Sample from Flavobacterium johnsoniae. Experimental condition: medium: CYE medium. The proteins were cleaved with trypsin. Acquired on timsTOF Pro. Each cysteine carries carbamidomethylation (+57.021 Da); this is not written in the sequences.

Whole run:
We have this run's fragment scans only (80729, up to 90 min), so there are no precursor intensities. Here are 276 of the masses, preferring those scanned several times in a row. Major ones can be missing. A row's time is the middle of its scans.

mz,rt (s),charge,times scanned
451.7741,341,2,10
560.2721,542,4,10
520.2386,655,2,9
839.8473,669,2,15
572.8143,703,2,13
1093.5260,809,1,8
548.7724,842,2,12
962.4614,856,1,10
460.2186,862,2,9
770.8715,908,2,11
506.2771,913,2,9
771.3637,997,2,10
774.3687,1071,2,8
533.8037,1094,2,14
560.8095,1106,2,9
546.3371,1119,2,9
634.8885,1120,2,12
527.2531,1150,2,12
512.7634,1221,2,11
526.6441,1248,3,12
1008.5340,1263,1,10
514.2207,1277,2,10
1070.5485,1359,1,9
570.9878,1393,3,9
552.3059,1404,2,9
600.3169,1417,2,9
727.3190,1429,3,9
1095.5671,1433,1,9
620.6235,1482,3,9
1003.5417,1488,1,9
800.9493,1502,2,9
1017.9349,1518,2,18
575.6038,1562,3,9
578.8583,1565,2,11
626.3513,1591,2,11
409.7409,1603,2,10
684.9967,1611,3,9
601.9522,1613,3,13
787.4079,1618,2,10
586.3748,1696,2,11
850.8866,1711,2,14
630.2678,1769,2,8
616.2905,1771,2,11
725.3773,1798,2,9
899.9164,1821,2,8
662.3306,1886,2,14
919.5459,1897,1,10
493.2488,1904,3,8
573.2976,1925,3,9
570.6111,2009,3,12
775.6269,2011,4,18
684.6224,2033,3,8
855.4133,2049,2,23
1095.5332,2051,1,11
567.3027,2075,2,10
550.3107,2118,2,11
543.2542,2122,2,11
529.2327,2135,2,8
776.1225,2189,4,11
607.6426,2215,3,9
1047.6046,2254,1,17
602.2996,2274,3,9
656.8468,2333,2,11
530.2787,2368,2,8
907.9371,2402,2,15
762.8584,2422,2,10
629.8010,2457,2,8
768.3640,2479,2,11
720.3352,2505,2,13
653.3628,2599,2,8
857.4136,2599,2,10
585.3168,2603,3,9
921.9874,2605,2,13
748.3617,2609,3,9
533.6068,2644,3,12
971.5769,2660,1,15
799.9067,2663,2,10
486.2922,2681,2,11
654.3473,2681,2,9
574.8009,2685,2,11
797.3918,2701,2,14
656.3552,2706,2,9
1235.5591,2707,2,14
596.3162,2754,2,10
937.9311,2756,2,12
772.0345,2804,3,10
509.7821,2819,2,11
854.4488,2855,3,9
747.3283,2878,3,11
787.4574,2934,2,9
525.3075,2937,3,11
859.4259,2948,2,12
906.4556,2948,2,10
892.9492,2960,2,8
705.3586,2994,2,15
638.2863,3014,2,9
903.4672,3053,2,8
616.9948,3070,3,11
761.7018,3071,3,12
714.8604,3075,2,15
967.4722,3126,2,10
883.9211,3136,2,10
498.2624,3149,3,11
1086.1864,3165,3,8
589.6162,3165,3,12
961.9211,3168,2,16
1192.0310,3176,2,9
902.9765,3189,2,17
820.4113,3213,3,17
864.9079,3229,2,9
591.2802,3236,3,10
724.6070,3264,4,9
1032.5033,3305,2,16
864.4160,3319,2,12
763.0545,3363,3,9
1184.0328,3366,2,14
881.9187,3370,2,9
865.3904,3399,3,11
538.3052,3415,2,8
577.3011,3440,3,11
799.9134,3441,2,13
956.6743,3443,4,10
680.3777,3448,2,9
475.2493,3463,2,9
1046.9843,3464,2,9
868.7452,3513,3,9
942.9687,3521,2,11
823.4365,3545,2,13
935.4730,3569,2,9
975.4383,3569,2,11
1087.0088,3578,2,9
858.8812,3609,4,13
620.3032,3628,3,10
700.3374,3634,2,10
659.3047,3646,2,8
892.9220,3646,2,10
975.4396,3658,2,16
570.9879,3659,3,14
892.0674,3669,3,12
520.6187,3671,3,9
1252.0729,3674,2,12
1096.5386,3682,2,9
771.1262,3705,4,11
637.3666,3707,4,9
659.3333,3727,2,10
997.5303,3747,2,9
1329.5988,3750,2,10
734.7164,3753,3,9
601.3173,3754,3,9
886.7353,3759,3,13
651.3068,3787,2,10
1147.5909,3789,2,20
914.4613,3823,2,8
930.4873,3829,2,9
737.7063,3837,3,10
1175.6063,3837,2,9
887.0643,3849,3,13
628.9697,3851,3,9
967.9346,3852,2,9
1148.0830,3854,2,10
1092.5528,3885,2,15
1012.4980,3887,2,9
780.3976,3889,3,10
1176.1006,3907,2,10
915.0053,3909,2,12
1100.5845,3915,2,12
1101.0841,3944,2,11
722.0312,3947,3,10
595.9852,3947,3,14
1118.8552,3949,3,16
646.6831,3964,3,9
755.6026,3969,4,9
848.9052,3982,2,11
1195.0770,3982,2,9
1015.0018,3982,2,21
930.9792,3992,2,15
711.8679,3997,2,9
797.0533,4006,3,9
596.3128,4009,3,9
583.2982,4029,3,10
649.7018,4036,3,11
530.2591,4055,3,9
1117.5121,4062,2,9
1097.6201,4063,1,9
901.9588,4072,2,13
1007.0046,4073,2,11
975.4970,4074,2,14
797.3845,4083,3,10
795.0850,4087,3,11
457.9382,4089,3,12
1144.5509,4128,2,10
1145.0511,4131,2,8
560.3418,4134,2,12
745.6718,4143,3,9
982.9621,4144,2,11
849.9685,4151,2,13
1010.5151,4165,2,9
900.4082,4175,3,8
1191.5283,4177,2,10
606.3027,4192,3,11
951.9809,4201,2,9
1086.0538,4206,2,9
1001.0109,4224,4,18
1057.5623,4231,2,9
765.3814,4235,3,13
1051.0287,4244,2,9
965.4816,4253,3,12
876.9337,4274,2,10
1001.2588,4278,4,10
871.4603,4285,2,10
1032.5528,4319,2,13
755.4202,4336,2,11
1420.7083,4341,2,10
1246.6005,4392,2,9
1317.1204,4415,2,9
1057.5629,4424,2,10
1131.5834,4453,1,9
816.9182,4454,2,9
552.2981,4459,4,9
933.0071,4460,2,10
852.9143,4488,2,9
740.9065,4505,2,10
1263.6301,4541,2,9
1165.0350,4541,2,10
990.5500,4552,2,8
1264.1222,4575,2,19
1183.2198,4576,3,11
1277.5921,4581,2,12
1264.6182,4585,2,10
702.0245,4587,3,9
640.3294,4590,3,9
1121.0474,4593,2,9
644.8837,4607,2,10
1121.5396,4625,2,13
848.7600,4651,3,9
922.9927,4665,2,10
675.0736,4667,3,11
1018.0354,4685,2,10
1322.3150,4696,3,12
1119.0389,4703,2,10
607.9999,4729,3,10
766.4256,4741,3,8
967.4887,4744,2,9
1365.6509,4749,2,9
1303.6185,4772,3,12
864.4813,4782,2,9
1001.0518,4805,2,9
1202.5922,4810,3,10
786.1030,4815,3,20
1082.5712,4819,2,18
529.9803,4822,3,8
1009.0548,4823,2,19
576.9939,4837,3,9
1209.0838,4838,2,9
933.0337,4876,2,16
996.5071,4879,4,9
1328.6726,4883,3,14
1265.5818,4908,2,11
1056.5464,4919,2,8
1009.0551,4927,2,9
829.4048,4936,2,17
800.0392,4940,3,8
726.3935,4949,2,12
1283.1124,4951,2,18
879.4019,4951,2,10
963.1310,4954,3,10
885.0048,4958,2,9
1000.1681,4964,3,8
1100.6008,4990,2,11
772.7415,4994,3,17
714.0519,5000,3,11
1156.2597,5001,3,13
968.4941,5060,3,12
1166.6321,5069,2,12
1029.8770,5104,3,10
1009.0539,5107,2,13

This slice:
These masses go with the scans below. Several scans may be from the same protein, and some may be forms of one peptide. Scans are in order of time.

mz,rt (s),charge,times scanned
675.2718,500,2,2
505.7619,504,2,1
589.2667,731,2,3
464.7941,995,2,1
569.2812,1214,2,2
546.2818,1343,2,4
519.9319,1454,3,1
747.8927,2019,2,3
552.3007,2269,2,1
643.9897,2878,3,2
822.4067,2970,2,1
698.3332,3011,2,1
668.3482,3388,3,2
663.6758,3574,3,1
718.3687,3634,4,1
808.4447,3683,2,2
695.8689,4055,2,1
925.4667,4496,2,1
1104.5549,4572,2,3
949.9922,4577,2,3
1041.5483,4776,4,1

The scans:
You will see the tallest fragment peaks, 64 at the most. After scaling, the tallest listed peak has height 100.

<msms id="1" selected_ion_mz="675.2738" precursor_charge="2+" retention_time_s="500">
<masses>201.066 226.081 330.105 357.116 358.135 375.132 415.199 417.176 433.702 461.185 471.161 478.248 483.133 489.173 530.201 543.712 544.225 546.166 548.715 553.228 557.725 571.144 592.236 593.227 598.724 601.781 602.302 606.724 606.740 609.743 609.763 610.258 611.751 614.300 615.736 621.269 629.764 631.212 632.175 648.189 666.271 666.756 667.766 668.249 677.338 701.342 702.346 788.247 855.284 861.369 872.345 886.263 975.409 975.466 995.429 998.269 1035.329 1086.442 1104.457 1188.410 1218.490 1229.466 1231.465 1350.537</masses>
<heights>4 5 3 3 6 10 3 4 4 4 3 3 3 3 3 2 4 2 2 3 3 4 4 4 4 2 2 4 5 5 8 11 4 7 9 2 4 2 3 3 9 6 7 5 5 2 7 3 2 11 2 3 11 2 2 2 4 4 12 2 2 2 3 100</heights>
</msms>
Leading candidate: MNENCSHCGLK
P(correct): 99%
Fragment assignments: 357.116 (b3-H2O), 358.135 (internal NEN), 375.132 (b3), 471.161 (b4-H2O), 489.173 (b4), 544.225 (y9-NH3^2), 609.763 (y10^2), 614.300 (y5), 632.175 (b5-NH3), 666.271 (precursor-H2O^2), 666.756 (precursor-NH3^2), 701.342 (y6), 855.284 (b7-H2O), 861.369 (y7), 975.409 (y8), 1086.442 (y9-H2O), 1104.457 (y9), 1218.490 (y10)

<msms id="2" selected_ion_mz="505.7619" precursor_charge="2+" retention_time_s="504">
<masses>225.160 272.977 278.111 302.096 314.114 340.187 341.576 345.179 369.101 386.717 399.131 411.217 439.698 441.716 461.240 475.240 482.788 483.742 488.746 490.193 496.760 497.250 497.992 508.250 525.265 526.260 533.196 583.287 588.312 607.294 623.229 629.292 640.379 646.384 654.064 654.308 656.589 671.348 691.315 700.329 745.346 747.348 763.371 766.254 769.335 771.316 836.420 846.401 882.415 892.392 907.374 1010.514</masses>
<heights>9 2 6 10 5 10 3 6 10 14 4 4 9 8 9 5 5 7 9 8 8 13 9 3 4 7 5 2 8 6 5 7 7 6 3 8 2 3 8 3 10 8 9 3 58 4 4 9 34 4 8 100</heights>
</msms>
Leading candidate: KIDEGGYTK
P(correct): 99%
Fragment assignments: 225.160 (b2-NH3), 278.111 (internal GGY), 302.096 (internal DEG), 340.187 (b3-NH3), 411.217 (y3), 441.716 (y8^2), 496.760 (precursor-H2O^2), 497.250 (precursor-NH3^2), 508.250 (y5-NH3), 525.265 (y5), 526.260 (b5-NH3), 654.308 (y6), 745.346 (b7-H2O), 763.371 (b7), 769.335 (y7), 846.401 (b8-H2O), 882.415 (y8), 1010.514 (precursor)

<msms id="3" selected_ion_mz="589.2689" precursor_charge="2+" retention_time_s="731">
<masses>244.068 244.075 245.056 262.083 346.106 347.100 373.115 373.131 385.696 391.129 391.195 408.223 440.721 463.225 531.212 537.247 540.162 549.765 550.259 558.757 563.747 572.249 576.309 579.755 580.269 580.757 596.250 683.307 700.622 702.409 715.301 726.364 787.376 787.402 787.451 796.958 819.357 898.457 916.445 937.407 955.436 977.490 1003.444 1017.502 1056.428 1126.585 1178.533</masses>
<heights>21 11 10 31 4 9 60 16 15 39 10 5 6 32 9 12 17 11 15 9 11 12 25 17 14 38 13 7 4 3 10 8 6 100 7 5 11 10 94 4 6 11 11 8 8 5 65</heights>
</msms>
Leading candidate: CTEPNISSNR
P(correct): 99%
Fragment assignments: 244.075 (b2-H2O), 262.083 (b2), 373.115 (b3-H2O), 385.696 (y7-NH3^2), 391.129 (b3), 463.225 (y4), 576.309 (y5), 580.269 (precursor-H2O^2), 580.757 (precursor-NH3^2), 715.301 (b6), 787.402 (y7), 916.445 (y8), 1017.502 (y9)

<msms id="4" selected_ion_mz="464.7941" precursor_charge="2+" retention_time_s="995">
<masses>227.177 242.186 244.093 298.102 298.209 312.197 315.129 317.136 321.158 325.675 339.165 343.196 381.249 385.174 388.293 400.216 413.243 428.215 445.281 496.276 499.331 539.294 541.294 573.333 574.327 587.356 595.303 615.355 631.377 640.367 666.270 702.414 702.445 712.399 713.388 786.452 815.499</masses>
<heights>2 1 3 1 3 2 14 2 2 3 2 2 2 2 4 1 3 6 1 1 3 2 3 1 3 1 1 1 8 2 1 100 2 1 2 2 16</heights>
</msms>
Leading candidate: LIANELKK
P(correct): 95%
Fragment assignments: 227.177 (b2), 242.186 (internal LK), 244.093 (internal NE), 298.209 (b3), 315.129 (internal ANE), 343.196 (y6-NH3^2), 388.293 (y3), 428.215 (internal IANE), 499.331 (y4-H2O), 541.294 (b5), 631.377 (y5), 702.414 (y6), 815.499 (y7)

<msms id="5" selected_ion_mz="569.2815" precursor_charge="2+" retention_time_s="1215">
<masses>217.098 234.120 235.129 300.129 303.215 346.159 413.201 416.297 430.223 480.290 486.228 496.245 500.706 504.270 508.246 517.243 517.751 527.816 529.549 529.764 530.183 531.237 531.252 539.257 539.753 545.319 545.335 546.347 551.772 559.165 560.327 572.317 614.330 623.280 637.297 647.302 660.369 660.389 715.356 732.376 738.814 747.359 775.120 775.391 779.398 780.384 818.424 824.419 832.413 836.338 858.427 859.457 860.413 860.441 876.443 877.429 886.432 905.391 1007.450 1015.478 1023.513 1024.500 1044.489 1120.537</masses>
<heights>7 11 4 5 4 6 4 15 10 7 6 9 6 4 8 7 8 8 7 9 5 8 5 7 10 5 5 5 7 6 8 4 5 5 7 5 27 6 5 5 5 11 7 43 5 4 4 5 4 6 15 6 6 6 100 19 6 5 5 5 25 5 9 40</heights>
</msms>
Leading candidate: NFTDDELKR
P(correct): 99%
Fragment assignments: 303.215 (y2), 416.297 (y3), 545.335 (y4), 660.369 (y5), 775.391 (y6), 858.427 (y7-H2O), 876.443 (y7), 1023.513 (y8)

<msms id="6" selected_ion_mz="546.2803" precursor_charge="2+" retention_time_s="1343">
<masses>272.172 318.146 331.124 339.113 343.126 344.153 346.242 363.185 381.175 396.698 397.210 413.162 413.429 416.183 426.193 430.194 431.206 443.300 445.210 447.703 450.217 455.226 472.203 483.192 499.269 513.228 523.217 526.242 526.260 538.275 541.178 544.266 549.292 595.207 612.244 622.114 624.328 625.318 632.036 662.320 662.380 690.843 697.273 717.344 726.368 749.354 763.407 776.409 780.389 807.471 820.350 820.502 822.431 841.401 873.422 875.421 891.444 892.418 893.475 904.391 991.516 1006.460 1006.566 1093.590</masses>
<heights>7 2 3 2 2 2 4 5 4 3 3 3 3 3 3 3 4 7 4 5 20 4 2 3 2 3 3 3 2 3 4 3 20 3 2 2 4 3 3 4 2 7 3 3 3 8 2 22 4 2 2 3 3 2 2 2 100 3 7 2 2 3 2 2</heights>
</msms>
Leading candidate: TVDNLVSTDK
P(correct): 99%
Fragment assignments: 363.185 (y3), 413.162 (b4-NH3), 430.194 (b4), 450.217 (y4), 526.242 (b5-NH3), 549.292 (y5), 624.328 (b6-H2O), 625.318 (b6-NH3), 662.380 (y6), 776.409 (y7), 873.422 (y8-H2O), 891.444 (y8)

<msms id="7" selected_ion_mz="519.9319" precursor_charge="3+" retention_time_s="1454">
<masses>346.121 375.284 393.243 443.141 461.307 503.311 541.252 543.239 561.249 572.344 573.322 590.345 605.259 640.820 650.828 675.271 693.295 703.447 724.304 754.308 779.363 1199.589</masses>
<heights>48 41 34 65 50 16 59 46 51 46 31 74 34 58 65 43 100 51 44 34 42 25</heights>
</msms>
Leading candidate: MKTDESYLESVKK
P(correct): 90%
Fragment assignments: 461.307 (y4), 572.344 (y5-H2O), 573.322 (y5-NH3), 590.345 (y5), 605.259 (b5), 640.820 (y11-H2O^2), 675.271 (b6-NH3), 703.447 (y6)

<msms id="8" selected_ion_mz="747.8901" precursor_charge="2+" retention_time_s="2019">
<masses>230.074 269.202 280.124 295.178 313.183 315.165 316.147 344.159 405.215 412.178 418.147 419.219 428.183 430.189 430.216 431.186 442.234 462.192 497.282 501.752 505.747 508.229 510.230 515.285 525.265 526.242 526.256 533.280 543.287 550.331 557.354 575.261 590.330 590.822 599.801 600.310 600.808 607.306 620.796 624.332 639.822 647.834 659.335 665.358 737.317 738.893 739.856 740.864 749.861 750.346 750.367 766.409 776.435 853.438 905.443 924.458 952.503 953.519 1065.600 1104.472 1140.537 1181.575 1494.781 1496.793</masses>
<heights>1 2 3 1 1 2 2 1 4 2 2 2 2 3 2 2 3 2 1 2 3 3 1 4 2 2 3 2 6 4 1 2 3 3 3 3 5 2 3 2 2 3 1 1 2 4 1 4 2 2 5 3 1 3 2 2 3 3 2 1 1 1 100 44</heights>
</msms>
Against scan 6, this peptide measures about 403.22 Da heavier. The peaks in common include that scan's b4. Moved by the same mass: that scan's y3 to 766.409 (y6 here), y4 to 853.438 (y7 here), y5 to 952.503 (y8 here), y6 to 1065.600 (y9 here).
Leading candidate: TVDNLVSTDKQFK
P(correct): 99%
Fragment assignments: 316.147 (b3), 405.215 (y3-NH3), 412.178 (b4-H2O), 430.189 (b4), 525.265 (b5-H2O), 526.256 (b5-NH3), 543.287 (b5), 550.331 (y4), 590.330 (y10^2), 624.332 (b6-H2O), 647.834 (y11^2), 665.358 (y5), 738.893 (precursor-H2O^2), 766.409 (y6), 853.438 (y7), 952.503 (y8), 1065.600 (y9), 1494.781 (precursor)

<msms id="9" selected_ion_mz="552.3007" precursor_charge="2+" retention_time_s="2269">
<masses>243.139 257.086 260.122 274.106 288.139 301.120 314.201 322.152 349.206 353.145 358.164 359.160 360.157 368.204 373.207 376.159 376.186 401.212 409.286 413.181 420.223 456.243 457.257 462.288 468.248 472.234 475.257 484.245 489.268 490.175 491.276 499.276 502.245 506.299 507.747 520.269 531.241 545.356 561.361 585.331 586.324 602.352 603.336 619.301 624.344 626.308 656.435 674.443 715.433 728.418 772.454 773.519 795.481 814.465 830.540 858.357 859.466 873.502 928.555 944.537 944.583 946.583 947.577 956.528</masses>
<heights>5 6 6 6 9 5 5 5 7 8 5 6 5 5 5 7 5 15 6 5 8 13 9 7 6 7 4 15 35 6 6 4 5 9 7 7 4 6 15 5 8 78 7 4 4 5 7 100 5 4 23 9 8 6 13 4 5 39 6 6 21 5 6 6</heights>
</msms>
Leading candidate: ETTGILLNDK
P(correct): 99%
Fragment assignments: 260.122 (internal TTG), 359.160 (y3-NH3), 373.207 (internal TTGI), 376.186 (y3), 456.243 (internal LLND), 472.234 (y4-NH3), 484.245 (b5-H2O), 489.268 (y4), 502.245 (b5), 585.331 (y5-NH3), 602.352 (y5), 715.433 (y6), 728.418 (b7), 772.454 (y7), 873.502 (y8), 956.528 (y9-H2O)
Likely interfering peptide: ASNGVIVITTK [z=2] - 349.206 (y3), 462.288 (y4), 561.361 (y5), 674.443 (y6)

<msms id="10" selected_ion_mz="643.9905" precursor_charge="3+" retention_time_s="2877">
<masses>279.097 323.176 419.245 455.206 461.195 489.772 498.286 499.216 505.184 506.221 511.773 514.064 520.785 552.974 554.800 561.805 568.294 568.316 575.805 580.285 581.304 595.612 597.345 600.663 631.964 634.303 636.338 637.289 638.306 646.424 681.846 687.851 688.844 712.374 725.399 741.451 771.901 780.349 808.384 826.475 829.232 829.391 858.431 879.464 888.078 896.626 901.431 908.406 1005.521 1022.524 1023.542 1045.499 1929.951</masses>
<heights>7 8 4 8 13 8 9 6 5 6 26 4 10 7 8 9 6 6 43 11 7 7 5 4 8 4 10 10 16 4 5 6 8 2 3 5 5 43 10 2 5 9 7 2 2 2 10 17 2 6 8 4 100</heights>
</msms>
Leading candidate: KWGLSAELHQPDYETR
P(correct): 70%
Could also be: anything else [30%]
Fragment assignments: 511.773 (b9^2), 575.805 (b10^2), 638.306 (precursor-NH3^3), 681.846 (b12^2), 780.349 (y6), 808.384 (y14^2), 901.431 (y15^2), 908.406 (y7), 1005.521 (b9-NH3), 1022.524 (b9)

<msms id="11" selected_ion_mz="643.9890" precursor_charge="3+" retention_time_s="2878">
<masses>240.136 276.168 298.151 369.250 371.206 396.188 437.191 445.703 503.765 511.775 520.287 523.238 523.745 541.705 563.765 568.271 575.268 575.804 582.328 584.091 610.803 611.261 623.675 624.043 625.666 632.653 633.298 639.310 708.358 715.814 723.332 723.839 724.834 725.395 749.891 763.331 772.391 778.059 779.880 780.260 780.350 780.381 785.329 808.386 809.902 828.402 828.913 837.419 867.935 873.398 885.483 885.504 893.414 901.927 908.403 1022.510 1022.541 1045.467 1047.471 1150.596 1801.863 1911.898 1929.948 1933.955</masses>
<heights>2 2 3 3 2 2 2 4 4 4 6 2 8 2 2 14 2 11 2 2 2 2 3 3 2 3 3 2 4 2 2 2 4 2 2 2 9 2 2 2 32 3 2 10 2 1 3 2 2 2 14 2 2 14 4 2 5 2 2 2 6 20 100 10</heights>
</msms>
Leading candidate: KWGLSAELHQPDYETR
P(correct): 99%
Fragment assignments: 276.168 (y2), 298.151 (b2-NH3), 445.703 (y7-H2O^2), 511.775 (b9^2), 523.238 (y8^2), 568.271 (y4), 575.804 (b10^2), 723.332 (y12^2), 723.839 (y12^2 isotope), 763.331 (y6-NH3), 772.391 (b7), 779.880 (y13^2), 780.350 (y6), 780.381 (y13^2 isotope), 808.386 (y14^2), 885.483 (b8), 908.403 (y7), 1022.541 (b9), 1045.467 (y8), 1150.596 (b10), 1801.863 (y15), 1929.948 (precursor)

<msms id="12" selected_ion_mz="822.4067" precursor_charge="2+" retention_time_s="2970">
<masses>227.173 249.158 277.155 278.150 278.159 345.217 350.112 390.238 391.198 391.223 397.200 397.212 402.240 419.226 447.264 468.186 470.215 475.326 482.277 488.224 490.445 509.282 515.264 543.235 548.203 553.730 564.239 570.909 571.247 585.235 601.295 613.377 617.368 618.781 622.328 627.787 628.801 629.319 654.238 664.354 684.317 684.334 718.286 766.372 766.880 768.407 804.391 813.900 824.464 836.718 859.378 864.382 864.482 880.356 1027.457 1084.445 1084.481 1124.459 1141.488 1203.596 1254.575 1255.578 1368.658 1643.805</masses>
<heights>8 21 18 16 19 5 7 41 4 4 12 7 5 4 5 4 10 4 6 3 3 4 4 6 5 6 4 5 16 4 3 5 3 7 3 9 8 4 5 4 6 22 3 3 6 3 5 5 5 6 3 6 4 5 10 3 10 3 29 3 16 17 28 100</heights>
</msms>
Leading candidate: LYIIGGYTHNDYSK
P(correct): 99%
Fragment assignments: 249.158 (a2), 277.155 (b2), 390.238 (b3), 391.198 (internal IGGY), 397.212 (y3), 468.186 (internal THND), 571.247 (y10^2), 617.368 (b6), 618.781 (y11-H2O^2), 627.787 (y11^2), 684.334 (y12^2), 813.900 (precursor-NH3^2), 864.382 (y7), 1027.457 (y8), 1084.481 (y9), 1124.459 (y10-NH3), 1141.488 (y10), 1254.575 (y11), 1255.578 (y11 isotope), 1643.805 (precursor)

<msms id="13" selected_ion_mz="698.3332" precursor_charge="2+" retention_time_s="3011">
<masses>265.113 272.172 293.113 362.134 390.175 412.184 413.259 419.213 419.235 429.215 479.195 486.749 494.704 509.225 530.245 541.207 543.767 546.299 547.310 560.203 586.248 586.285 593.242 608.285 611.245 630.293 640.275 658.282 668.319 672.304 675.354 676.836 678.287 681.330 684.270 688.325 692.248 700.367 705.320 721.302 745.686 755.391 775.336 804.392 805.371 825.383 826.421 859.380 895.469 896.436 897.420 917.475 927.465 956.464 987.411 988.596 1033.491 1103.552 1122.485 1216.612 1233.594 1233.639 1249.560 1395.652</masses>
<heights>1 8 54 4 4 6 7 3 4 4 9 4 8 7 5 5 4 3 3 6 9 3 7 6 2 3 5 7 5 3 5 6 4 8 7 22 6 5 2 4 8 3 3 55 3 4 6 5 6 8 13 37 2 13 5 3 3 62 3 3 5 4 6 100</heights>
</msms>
Leading candidate: YEWLEEHYVK
P(correct): 99%
Fragment assignments: 293.113 (b2), 429.215 (internal EWL), 479.195 (b3), 543.767 (y8-NH3^2), 546.299 (y4), 608.285 (y9-NH3^2), 675.354 (y5), 804.392 (y6), 917.475 (y7), 987.411 (b7), 1103.552 (y8), 1249.560 (b9)

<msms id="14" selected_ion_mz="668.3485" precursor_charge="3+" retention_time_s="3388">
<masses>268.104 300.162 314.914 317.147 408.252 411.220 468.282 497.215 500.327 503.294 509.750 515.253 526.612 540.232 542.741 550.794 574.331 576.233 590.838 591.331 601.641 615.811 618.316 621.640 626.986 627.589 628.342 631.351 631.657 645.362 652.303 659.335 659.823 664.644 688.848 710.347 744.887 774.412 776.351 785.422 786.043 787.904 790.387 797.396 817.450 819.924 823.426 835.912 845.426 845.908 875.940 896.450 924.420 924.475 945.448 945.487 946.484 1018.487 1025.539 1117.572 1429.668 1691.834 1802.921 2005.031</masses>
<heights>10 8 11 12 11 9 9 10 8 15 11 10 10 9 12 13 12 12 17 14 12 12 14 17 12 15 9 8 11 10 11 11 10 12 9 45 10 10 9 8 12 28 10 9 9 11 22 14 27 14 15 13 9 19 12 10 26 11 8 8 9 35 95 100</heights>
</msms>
Leading candidate: ISLDSLDKIDEAEAAEKR
P(correct): 98%
Fragment assignments: 411.220 (b4-H2O), 503.294 (y4), 509.750 (y9^2), 550.794 (b10^2), 574.331 (y5), 601.641 (y16^3), 774.412 (y7), 787.904 (y14^2), 845.426 (y15^2), 945.487 (y17^2), 1018.487 (y9), 1802.921 (y16)

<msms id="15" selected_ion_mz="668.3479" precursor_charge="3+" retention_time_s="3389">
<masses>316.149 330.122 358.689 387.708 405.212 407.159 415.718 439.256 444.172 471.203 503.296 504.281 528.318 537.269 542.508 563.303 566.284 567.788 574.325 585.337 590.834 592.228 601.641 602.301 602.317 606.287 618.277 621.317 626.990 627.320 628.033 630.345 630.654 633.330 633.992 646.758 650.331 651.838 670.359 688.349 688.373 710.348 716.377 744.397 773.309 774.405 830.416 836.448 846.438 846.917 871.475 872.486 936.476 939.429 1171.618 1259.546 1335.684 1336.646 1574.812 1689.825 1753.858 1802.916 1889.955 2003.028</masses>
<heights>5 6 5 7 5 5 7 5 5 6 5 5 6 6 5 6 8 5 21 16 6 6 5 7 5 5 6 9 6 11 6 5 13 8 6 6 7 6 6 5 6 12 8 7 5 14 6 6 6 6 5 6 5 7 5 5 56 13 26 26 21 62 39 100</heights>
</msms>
The same precursor as scan 14 and at about the same time. Recurring here: scan 14's y4, y5, y7, y16 and y16^3.
Leading candidate: ISLDSLDKIDEAEAAEKR
P(correct): 99%
Fragment assignments: 316.149 (internal SLD), 387.708 (y7^2), 503.296 (y4), 566.284 (y10^2), 574.325 (y5), 601.641 (y16^3), 621.317 (y11-H2O^2), 630.345 (y11^2), 630.654 (y17^3), 744.397 (y13^2), 774.405 (y7), 872.486 (b8), 936.476 (y17-H2O^2), 1574.812 (y14), 1689.825 (y15), 1802.916 (y16), 1889.955 (y17), 2003.028 (precursor)

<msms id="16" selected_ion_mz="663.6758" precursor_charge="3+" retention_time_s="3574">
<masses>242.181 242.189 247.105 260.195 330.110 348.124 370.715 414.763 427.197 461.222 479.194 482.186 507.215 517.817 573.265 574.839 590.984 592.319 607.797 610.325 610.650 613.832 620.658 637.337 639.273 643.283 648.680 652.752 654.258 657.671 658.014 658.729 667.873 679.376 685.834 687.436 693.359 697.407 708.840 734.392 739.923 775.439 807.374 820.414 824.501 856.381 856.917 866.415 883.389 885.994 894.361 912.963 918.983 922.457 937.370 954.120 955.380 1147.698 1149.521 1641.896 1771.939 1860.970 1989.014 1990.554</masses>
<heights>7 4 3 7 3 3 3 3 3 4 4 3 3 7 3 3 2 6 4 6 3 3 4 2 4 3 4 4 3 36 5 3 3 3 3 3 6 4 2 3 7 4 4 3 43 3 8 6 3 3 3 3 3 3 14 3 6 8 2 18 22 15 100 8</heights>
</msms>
Leading candidate: ESMYSDKNPLHLTNVLK
P(correct): 90%
Fragment assignments: 260.195 (y2), 330.110 (b3-H2O), 348.124 (b3), 517.817 (y9^2), 574.839 (y10^2), 620.658 (y16^3), 643.283 (b11-NH3^2), 657.671 (precursor-H2O^3), 687.436 (y6), 739.923 (y13^2), 807.374 (b14-NH3^2), 824.501 (y7), 856.917 (b15-NH3^2), 912.963 (b16-H2O^2), 937.370 (b8-H2O), 955.380 (b8), 1641.896 (y14), 1989.014 (precursor)

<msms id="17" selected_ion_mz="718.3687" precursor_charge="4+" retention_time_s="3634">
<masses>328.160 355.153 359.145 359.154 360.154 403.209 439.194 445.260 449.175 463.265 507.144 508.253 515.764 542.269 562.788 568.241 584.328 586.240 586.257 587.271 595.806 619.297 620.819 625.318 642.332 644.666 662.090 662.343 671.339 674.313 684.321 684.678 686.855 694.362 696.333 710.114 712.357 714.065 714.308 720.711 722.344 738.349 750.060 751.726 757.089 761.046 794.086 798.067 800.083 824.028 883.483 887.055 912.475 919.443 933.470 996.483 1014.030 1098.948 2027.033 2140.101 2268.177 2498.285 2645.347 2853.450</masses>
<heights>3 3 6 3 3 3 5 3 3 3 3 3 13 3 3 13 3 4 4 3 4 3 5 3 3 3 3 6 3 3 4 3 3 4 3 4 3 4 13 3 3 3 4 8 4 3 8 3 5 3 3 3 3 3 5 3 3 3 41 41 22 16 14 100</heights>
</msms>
Leading candidate: QPFTEQLPSSNRVPMKPQEVDAPFK
P(correct): 90%
Fragment assignments: 403.209 (y7^2), 515.764 (y9^2), 542.269 (internal PSSNR), 586.257 (b5-NH3), 662.090 (y23^4), 662.343 (y23^4 isotope), 714.308 (b6-NH3), 912.475 (b16-NH3^2), 933.470 (y8), 1014.030 (y18^2), 2027.033 (y18), 2140.101 (y19), 2268.177 (y20), 2498.285 (y22), 2645.347 (y23)

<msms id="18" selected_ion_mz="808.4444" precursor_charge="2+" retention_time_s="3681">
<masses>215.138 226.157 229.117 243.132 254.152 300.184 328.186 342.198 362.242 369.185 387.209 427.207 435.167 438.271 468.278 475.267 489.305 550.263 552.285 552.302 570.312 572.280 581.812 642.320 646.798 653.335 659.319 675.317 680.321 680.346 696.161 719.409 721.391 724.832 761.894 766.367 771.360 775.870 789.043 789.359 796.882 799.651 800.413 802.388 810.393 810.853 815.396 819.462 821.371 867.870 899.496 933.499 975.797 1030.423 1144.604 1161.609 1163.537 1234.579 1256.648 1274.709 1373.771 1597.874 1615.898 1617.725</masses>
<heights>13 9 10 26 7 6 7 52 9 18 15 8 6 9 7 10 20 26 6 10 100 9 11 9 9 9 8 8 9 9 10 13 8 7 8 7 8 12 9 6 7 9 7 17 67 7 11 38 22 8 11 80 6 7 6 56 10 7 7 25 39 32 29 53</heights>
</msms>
Leading candidate: LEVIDINTTQQTIK
P(correct): 99%
Fragment assignments: 215.138 (a2), 229.117 (internal EV), 243.132 (b2), 328.186 (internal VID), 342.198 (b3), 489.305 (y4), 552.302 (b5-H2O), 570.312 (b5), 819.462 (y7), 933.499 (y8), 1144.604 (y10-NH3), 1161.609 (y10), 1274.709 (y11), 1373.771 (y12), 1615.898 (precursor)

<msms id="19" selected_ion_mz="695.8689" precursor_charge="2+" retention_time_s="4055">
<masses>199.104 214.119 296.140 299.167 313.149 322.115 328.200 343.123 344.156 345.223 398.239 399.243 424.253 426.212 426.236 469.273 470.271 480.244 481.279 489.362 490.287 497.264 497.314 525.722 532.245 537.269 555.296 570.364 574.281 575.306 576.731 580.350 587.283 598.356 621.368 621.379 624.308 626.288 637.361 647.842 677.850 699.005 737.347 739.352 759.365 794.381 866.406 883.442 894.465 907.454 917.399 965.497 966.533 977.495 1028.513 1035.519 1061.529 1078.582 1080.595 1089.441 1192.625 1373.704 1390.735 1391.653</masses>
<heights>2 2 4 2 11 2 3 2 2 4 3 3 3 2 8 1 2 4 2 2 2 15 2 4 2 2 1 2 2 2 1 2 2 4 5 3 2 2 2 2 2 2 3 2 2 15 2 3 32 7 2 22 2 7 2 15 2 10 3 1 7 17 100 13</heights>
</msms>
Leading candidate: PTNLAGSEIYGIR
P(correct): 99%
Fragment assignments: 199.104 (b2), 313.149 (b3), 328.200 (y3-NH3), 345.223 (y3), 398.239 (a4), 426.236 (b4), 469.273 (a5), 480.244 (b5-NH3), 497.264 (b5), 537.269 (b6-NH3), 621.368 (y5), 883.442 (b9), 894.465 (y8), 965.497 (y9), 1028.513 (b10-H2O), 1078.582 (y10), 1192.625 (y11)

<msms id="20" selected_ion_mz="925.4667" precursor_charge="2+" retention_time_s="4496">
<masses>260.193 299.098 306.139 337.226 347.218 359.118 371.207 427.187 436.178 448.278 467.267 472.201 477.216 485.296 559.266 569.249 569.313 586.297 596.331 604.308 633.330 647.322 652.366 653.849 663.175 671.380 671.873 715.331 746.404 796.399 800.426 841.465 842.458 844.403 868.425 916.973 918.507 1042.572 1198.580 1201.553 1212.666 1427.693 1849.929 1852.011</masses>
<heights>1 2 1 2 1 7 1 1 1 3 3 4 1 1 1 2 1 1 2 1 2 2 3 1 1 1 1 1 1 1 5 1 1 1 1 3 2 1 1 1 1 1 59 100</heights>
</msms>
Leading candidate: NDEILEFSHIGFTSLK
P(correct): 90%
Fragment assignments: 260.193 (y2), 359.118 (b3), 448.278 (y4), 472.201 (b4), 633.330 (y11^2), 652.366 (y6), 746.404 (y13^2), 916.973 (precursor-NH3^2), 1198.580 (b10), 1849.929 (precursor)

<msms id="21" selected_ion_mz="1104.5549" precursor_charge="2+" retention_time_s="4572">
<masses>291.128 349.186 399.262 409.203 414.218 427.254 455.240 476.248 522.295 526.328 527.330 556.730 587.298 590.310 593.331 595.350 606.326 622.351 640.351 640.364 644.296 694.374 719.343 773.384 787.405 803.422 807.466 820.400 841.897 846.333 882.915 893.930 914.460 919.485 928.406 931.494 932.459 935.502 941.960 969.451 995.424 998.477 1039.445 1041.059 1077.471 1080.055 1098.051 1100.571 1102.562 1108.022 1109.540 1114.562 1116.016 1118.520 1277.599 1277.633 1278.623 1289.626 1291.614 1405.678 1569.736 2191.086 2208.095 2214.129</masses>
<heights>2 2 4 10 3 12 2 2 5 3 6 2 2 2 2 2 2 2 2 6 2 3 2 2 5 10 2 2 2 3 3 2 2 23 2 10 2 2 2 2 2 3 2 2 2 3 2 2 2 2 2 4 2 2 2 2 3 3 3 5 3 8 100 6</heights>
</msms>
Leading candidate: VLDVVNYQGDWPQTAIDFK
P(correct): 99%
Fragment assignments: 399.262 (a4), 409.203 (y3), 427.254 (b4), 476.248 (internal VVNY), 522.295 (y4), 526.328 (b5), 593.331 (y5), 622.351 (b6-H2O), 640.364 (b6), 694.374 (y6), 803.422 (b7), 841.897 (y14^2), 882.915 (y15-NH3^2), 914.460 (b8-NH3), 919.485 (y8), 931.494 (b8), 932.459 (y16-NH3^2), 998.477 (y17^2), 1277.633 (y11), 1289.626 (b11), 1405.678 (y12), 2208.095 (precursor)

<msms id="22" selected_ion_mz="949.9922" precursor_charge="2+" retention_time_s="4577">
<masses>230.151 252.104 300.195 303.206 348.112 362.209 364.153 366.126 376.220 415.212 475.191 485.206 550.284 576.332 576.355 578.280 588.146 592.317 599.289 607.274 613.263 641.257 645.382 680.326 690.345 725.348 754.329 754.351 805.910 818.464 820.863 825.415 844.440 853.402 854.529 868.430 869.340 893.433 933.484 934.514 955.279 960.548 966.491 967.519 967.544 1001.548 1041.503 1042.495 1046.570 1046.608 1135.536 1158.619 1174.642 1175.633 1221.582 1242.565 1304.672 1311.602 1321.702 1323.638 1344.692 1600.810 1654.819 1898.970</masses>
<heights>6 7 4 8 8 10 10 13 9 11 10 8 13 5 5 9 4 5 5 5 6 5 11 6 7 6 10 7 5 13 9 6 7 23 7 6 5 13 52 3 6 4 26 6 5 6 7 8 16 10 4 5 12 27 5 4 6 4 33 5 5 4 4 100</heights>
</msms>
Leading candidate: IVSDYFQLDIETLQSK
P(correct): 99%
Fragment assignments: 300.195 (b3), 362.209 (y3), 366.126 (internal SDY), 415.212 (b4), 550.284 (a5), 576.332 (y5), 578.280 (b5), 725.348 (b6), 818.464 (y7), 825.415 (a7), 853.402 (b7), 893.433 (y15^2), 933.484 (y8), 966.491 (b8), 1046.570 (y9), 1174.642 (y10), 1304.672 (y11-NH3), 1321.702 (y11), 1323.638 (b11), 1898.970 (precursor)

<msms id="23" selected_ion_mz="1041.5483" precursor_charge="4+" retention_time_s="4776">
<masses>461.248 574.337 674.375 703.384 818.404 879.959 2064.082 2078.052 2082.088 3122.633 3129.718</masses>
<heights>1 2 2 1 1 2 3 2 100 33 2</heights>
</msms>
Leading candidate: ELFSGLERPAIIYHDNIIYFFEDTILYTYHLKTK
P(correct): 60%
Could also be: anything else [40%]
Fragment assignments: 2064.082 (b18-H2O), 2082.088 (b18)

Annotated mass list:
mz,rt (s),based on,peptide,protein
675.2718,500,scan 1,MNENCSHCGLK,DUF983 domain-containing protein (A0A1M6RZV6)
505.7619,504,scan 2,KIDEGGYTK,ATP-dependent exonuclease (A0A1M5S170)
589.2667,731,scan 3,CTEPNISSNR,sprC
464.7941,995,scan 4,LIANELKK,"Uncharacterized conserved protein, DUF58 family, contains vWF domain (A0A1M7C4R7)"
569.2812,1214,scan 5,NFTDDELKR,DUF1572 domain-containing protein (A0A1M5P586)
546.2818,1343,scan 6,TVDNLVSTDK,dnaA
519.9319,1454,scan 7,MKTDESYLESVKK,DUF1572 domain-containing protein (A0A1M5P586)
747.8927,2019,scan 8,TVDNLVSTDKQFK,dnaA
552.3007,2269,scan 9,ETTGILLNDK,Kelch repeat-containing protein (A5FII9)
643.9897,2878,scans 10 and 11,KWGLSAELHQPDYETR,dnaA
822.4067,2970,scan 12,LYIIGGYTHNDYSK,Kelch repeat-containing protein (A5FII9)
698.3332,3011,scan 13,YEWLEEHYVK,dnaA
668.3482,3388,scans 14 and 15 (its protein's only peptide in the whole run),ISLDSLDKIDEAEAAEKR,histidine kinase (A5FLT9) (rests on one peptide)
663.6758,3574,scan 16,ESMYSDKNPLHLTNVLK,DUF983 domain-containing protein (A0A1M6RZV6)
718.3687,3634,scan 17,QPFTEQLPSSNRVPMKPQEVDAPFK,dnaA
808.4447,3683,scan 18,LEVIDINTTQQTIK,sprC
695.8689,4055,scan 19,PTNLAGSEIYGIR,sprC
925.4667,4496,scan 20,NDEILEFSHIGFTSLK,Kelch repeat-containing protein (A5FII9)
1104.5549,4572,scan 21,VLDVVNYQGDWPQTAIDFK,sprC
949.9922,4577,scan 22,IVSDYFQLDIETLQSK,dnaA
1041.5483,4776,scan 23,ELFSGLERPAIIYHDNIIYFFEDTILYTYHLKTK (uncertain),"Kelch repeat-containing protein (A5FII9), if the peptide is right"

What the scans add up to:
- Scans 1 and 16: 2 peptides of DUF983 domain-containing protein (SAMN05444388_10137, A0A1M6RZV6). These scans cover residues 22-49 of its 127 residues.
- Scans 3, 18, 19 and 21: 4 peptides of SprC (sprC, A1E5U3). These scans cover residues 88-101, 105-117, 225-234 and 440-458 of its 483 residues.
- Scans 5 and 7: 2 peptides of DUF1572 domain-containing protein (SAMN05444388_105228, A0A1M5P586). These scans cover residues 1-13 and 181-189 of its 191 residues.
- Scans 6, 8, 11, 13, 17 and 22: 6 peptides of Chromosomal replication initiator protein DnaA (dnaA, A0A1J7BZ45). These scans cover residues 52-61, 91-115, 295-310, 390-405 and 451-463 of its 475 residues. Scan 10 may belong here too.
- Scans 9, 12 and 20: 3 peptides of Kelch repeat-containing protein (Fjoh_1953, A5FII9). These scans cover residues 66-81, 317-326 and 412-425 of its 460 residues. Scan 23 may belong here too.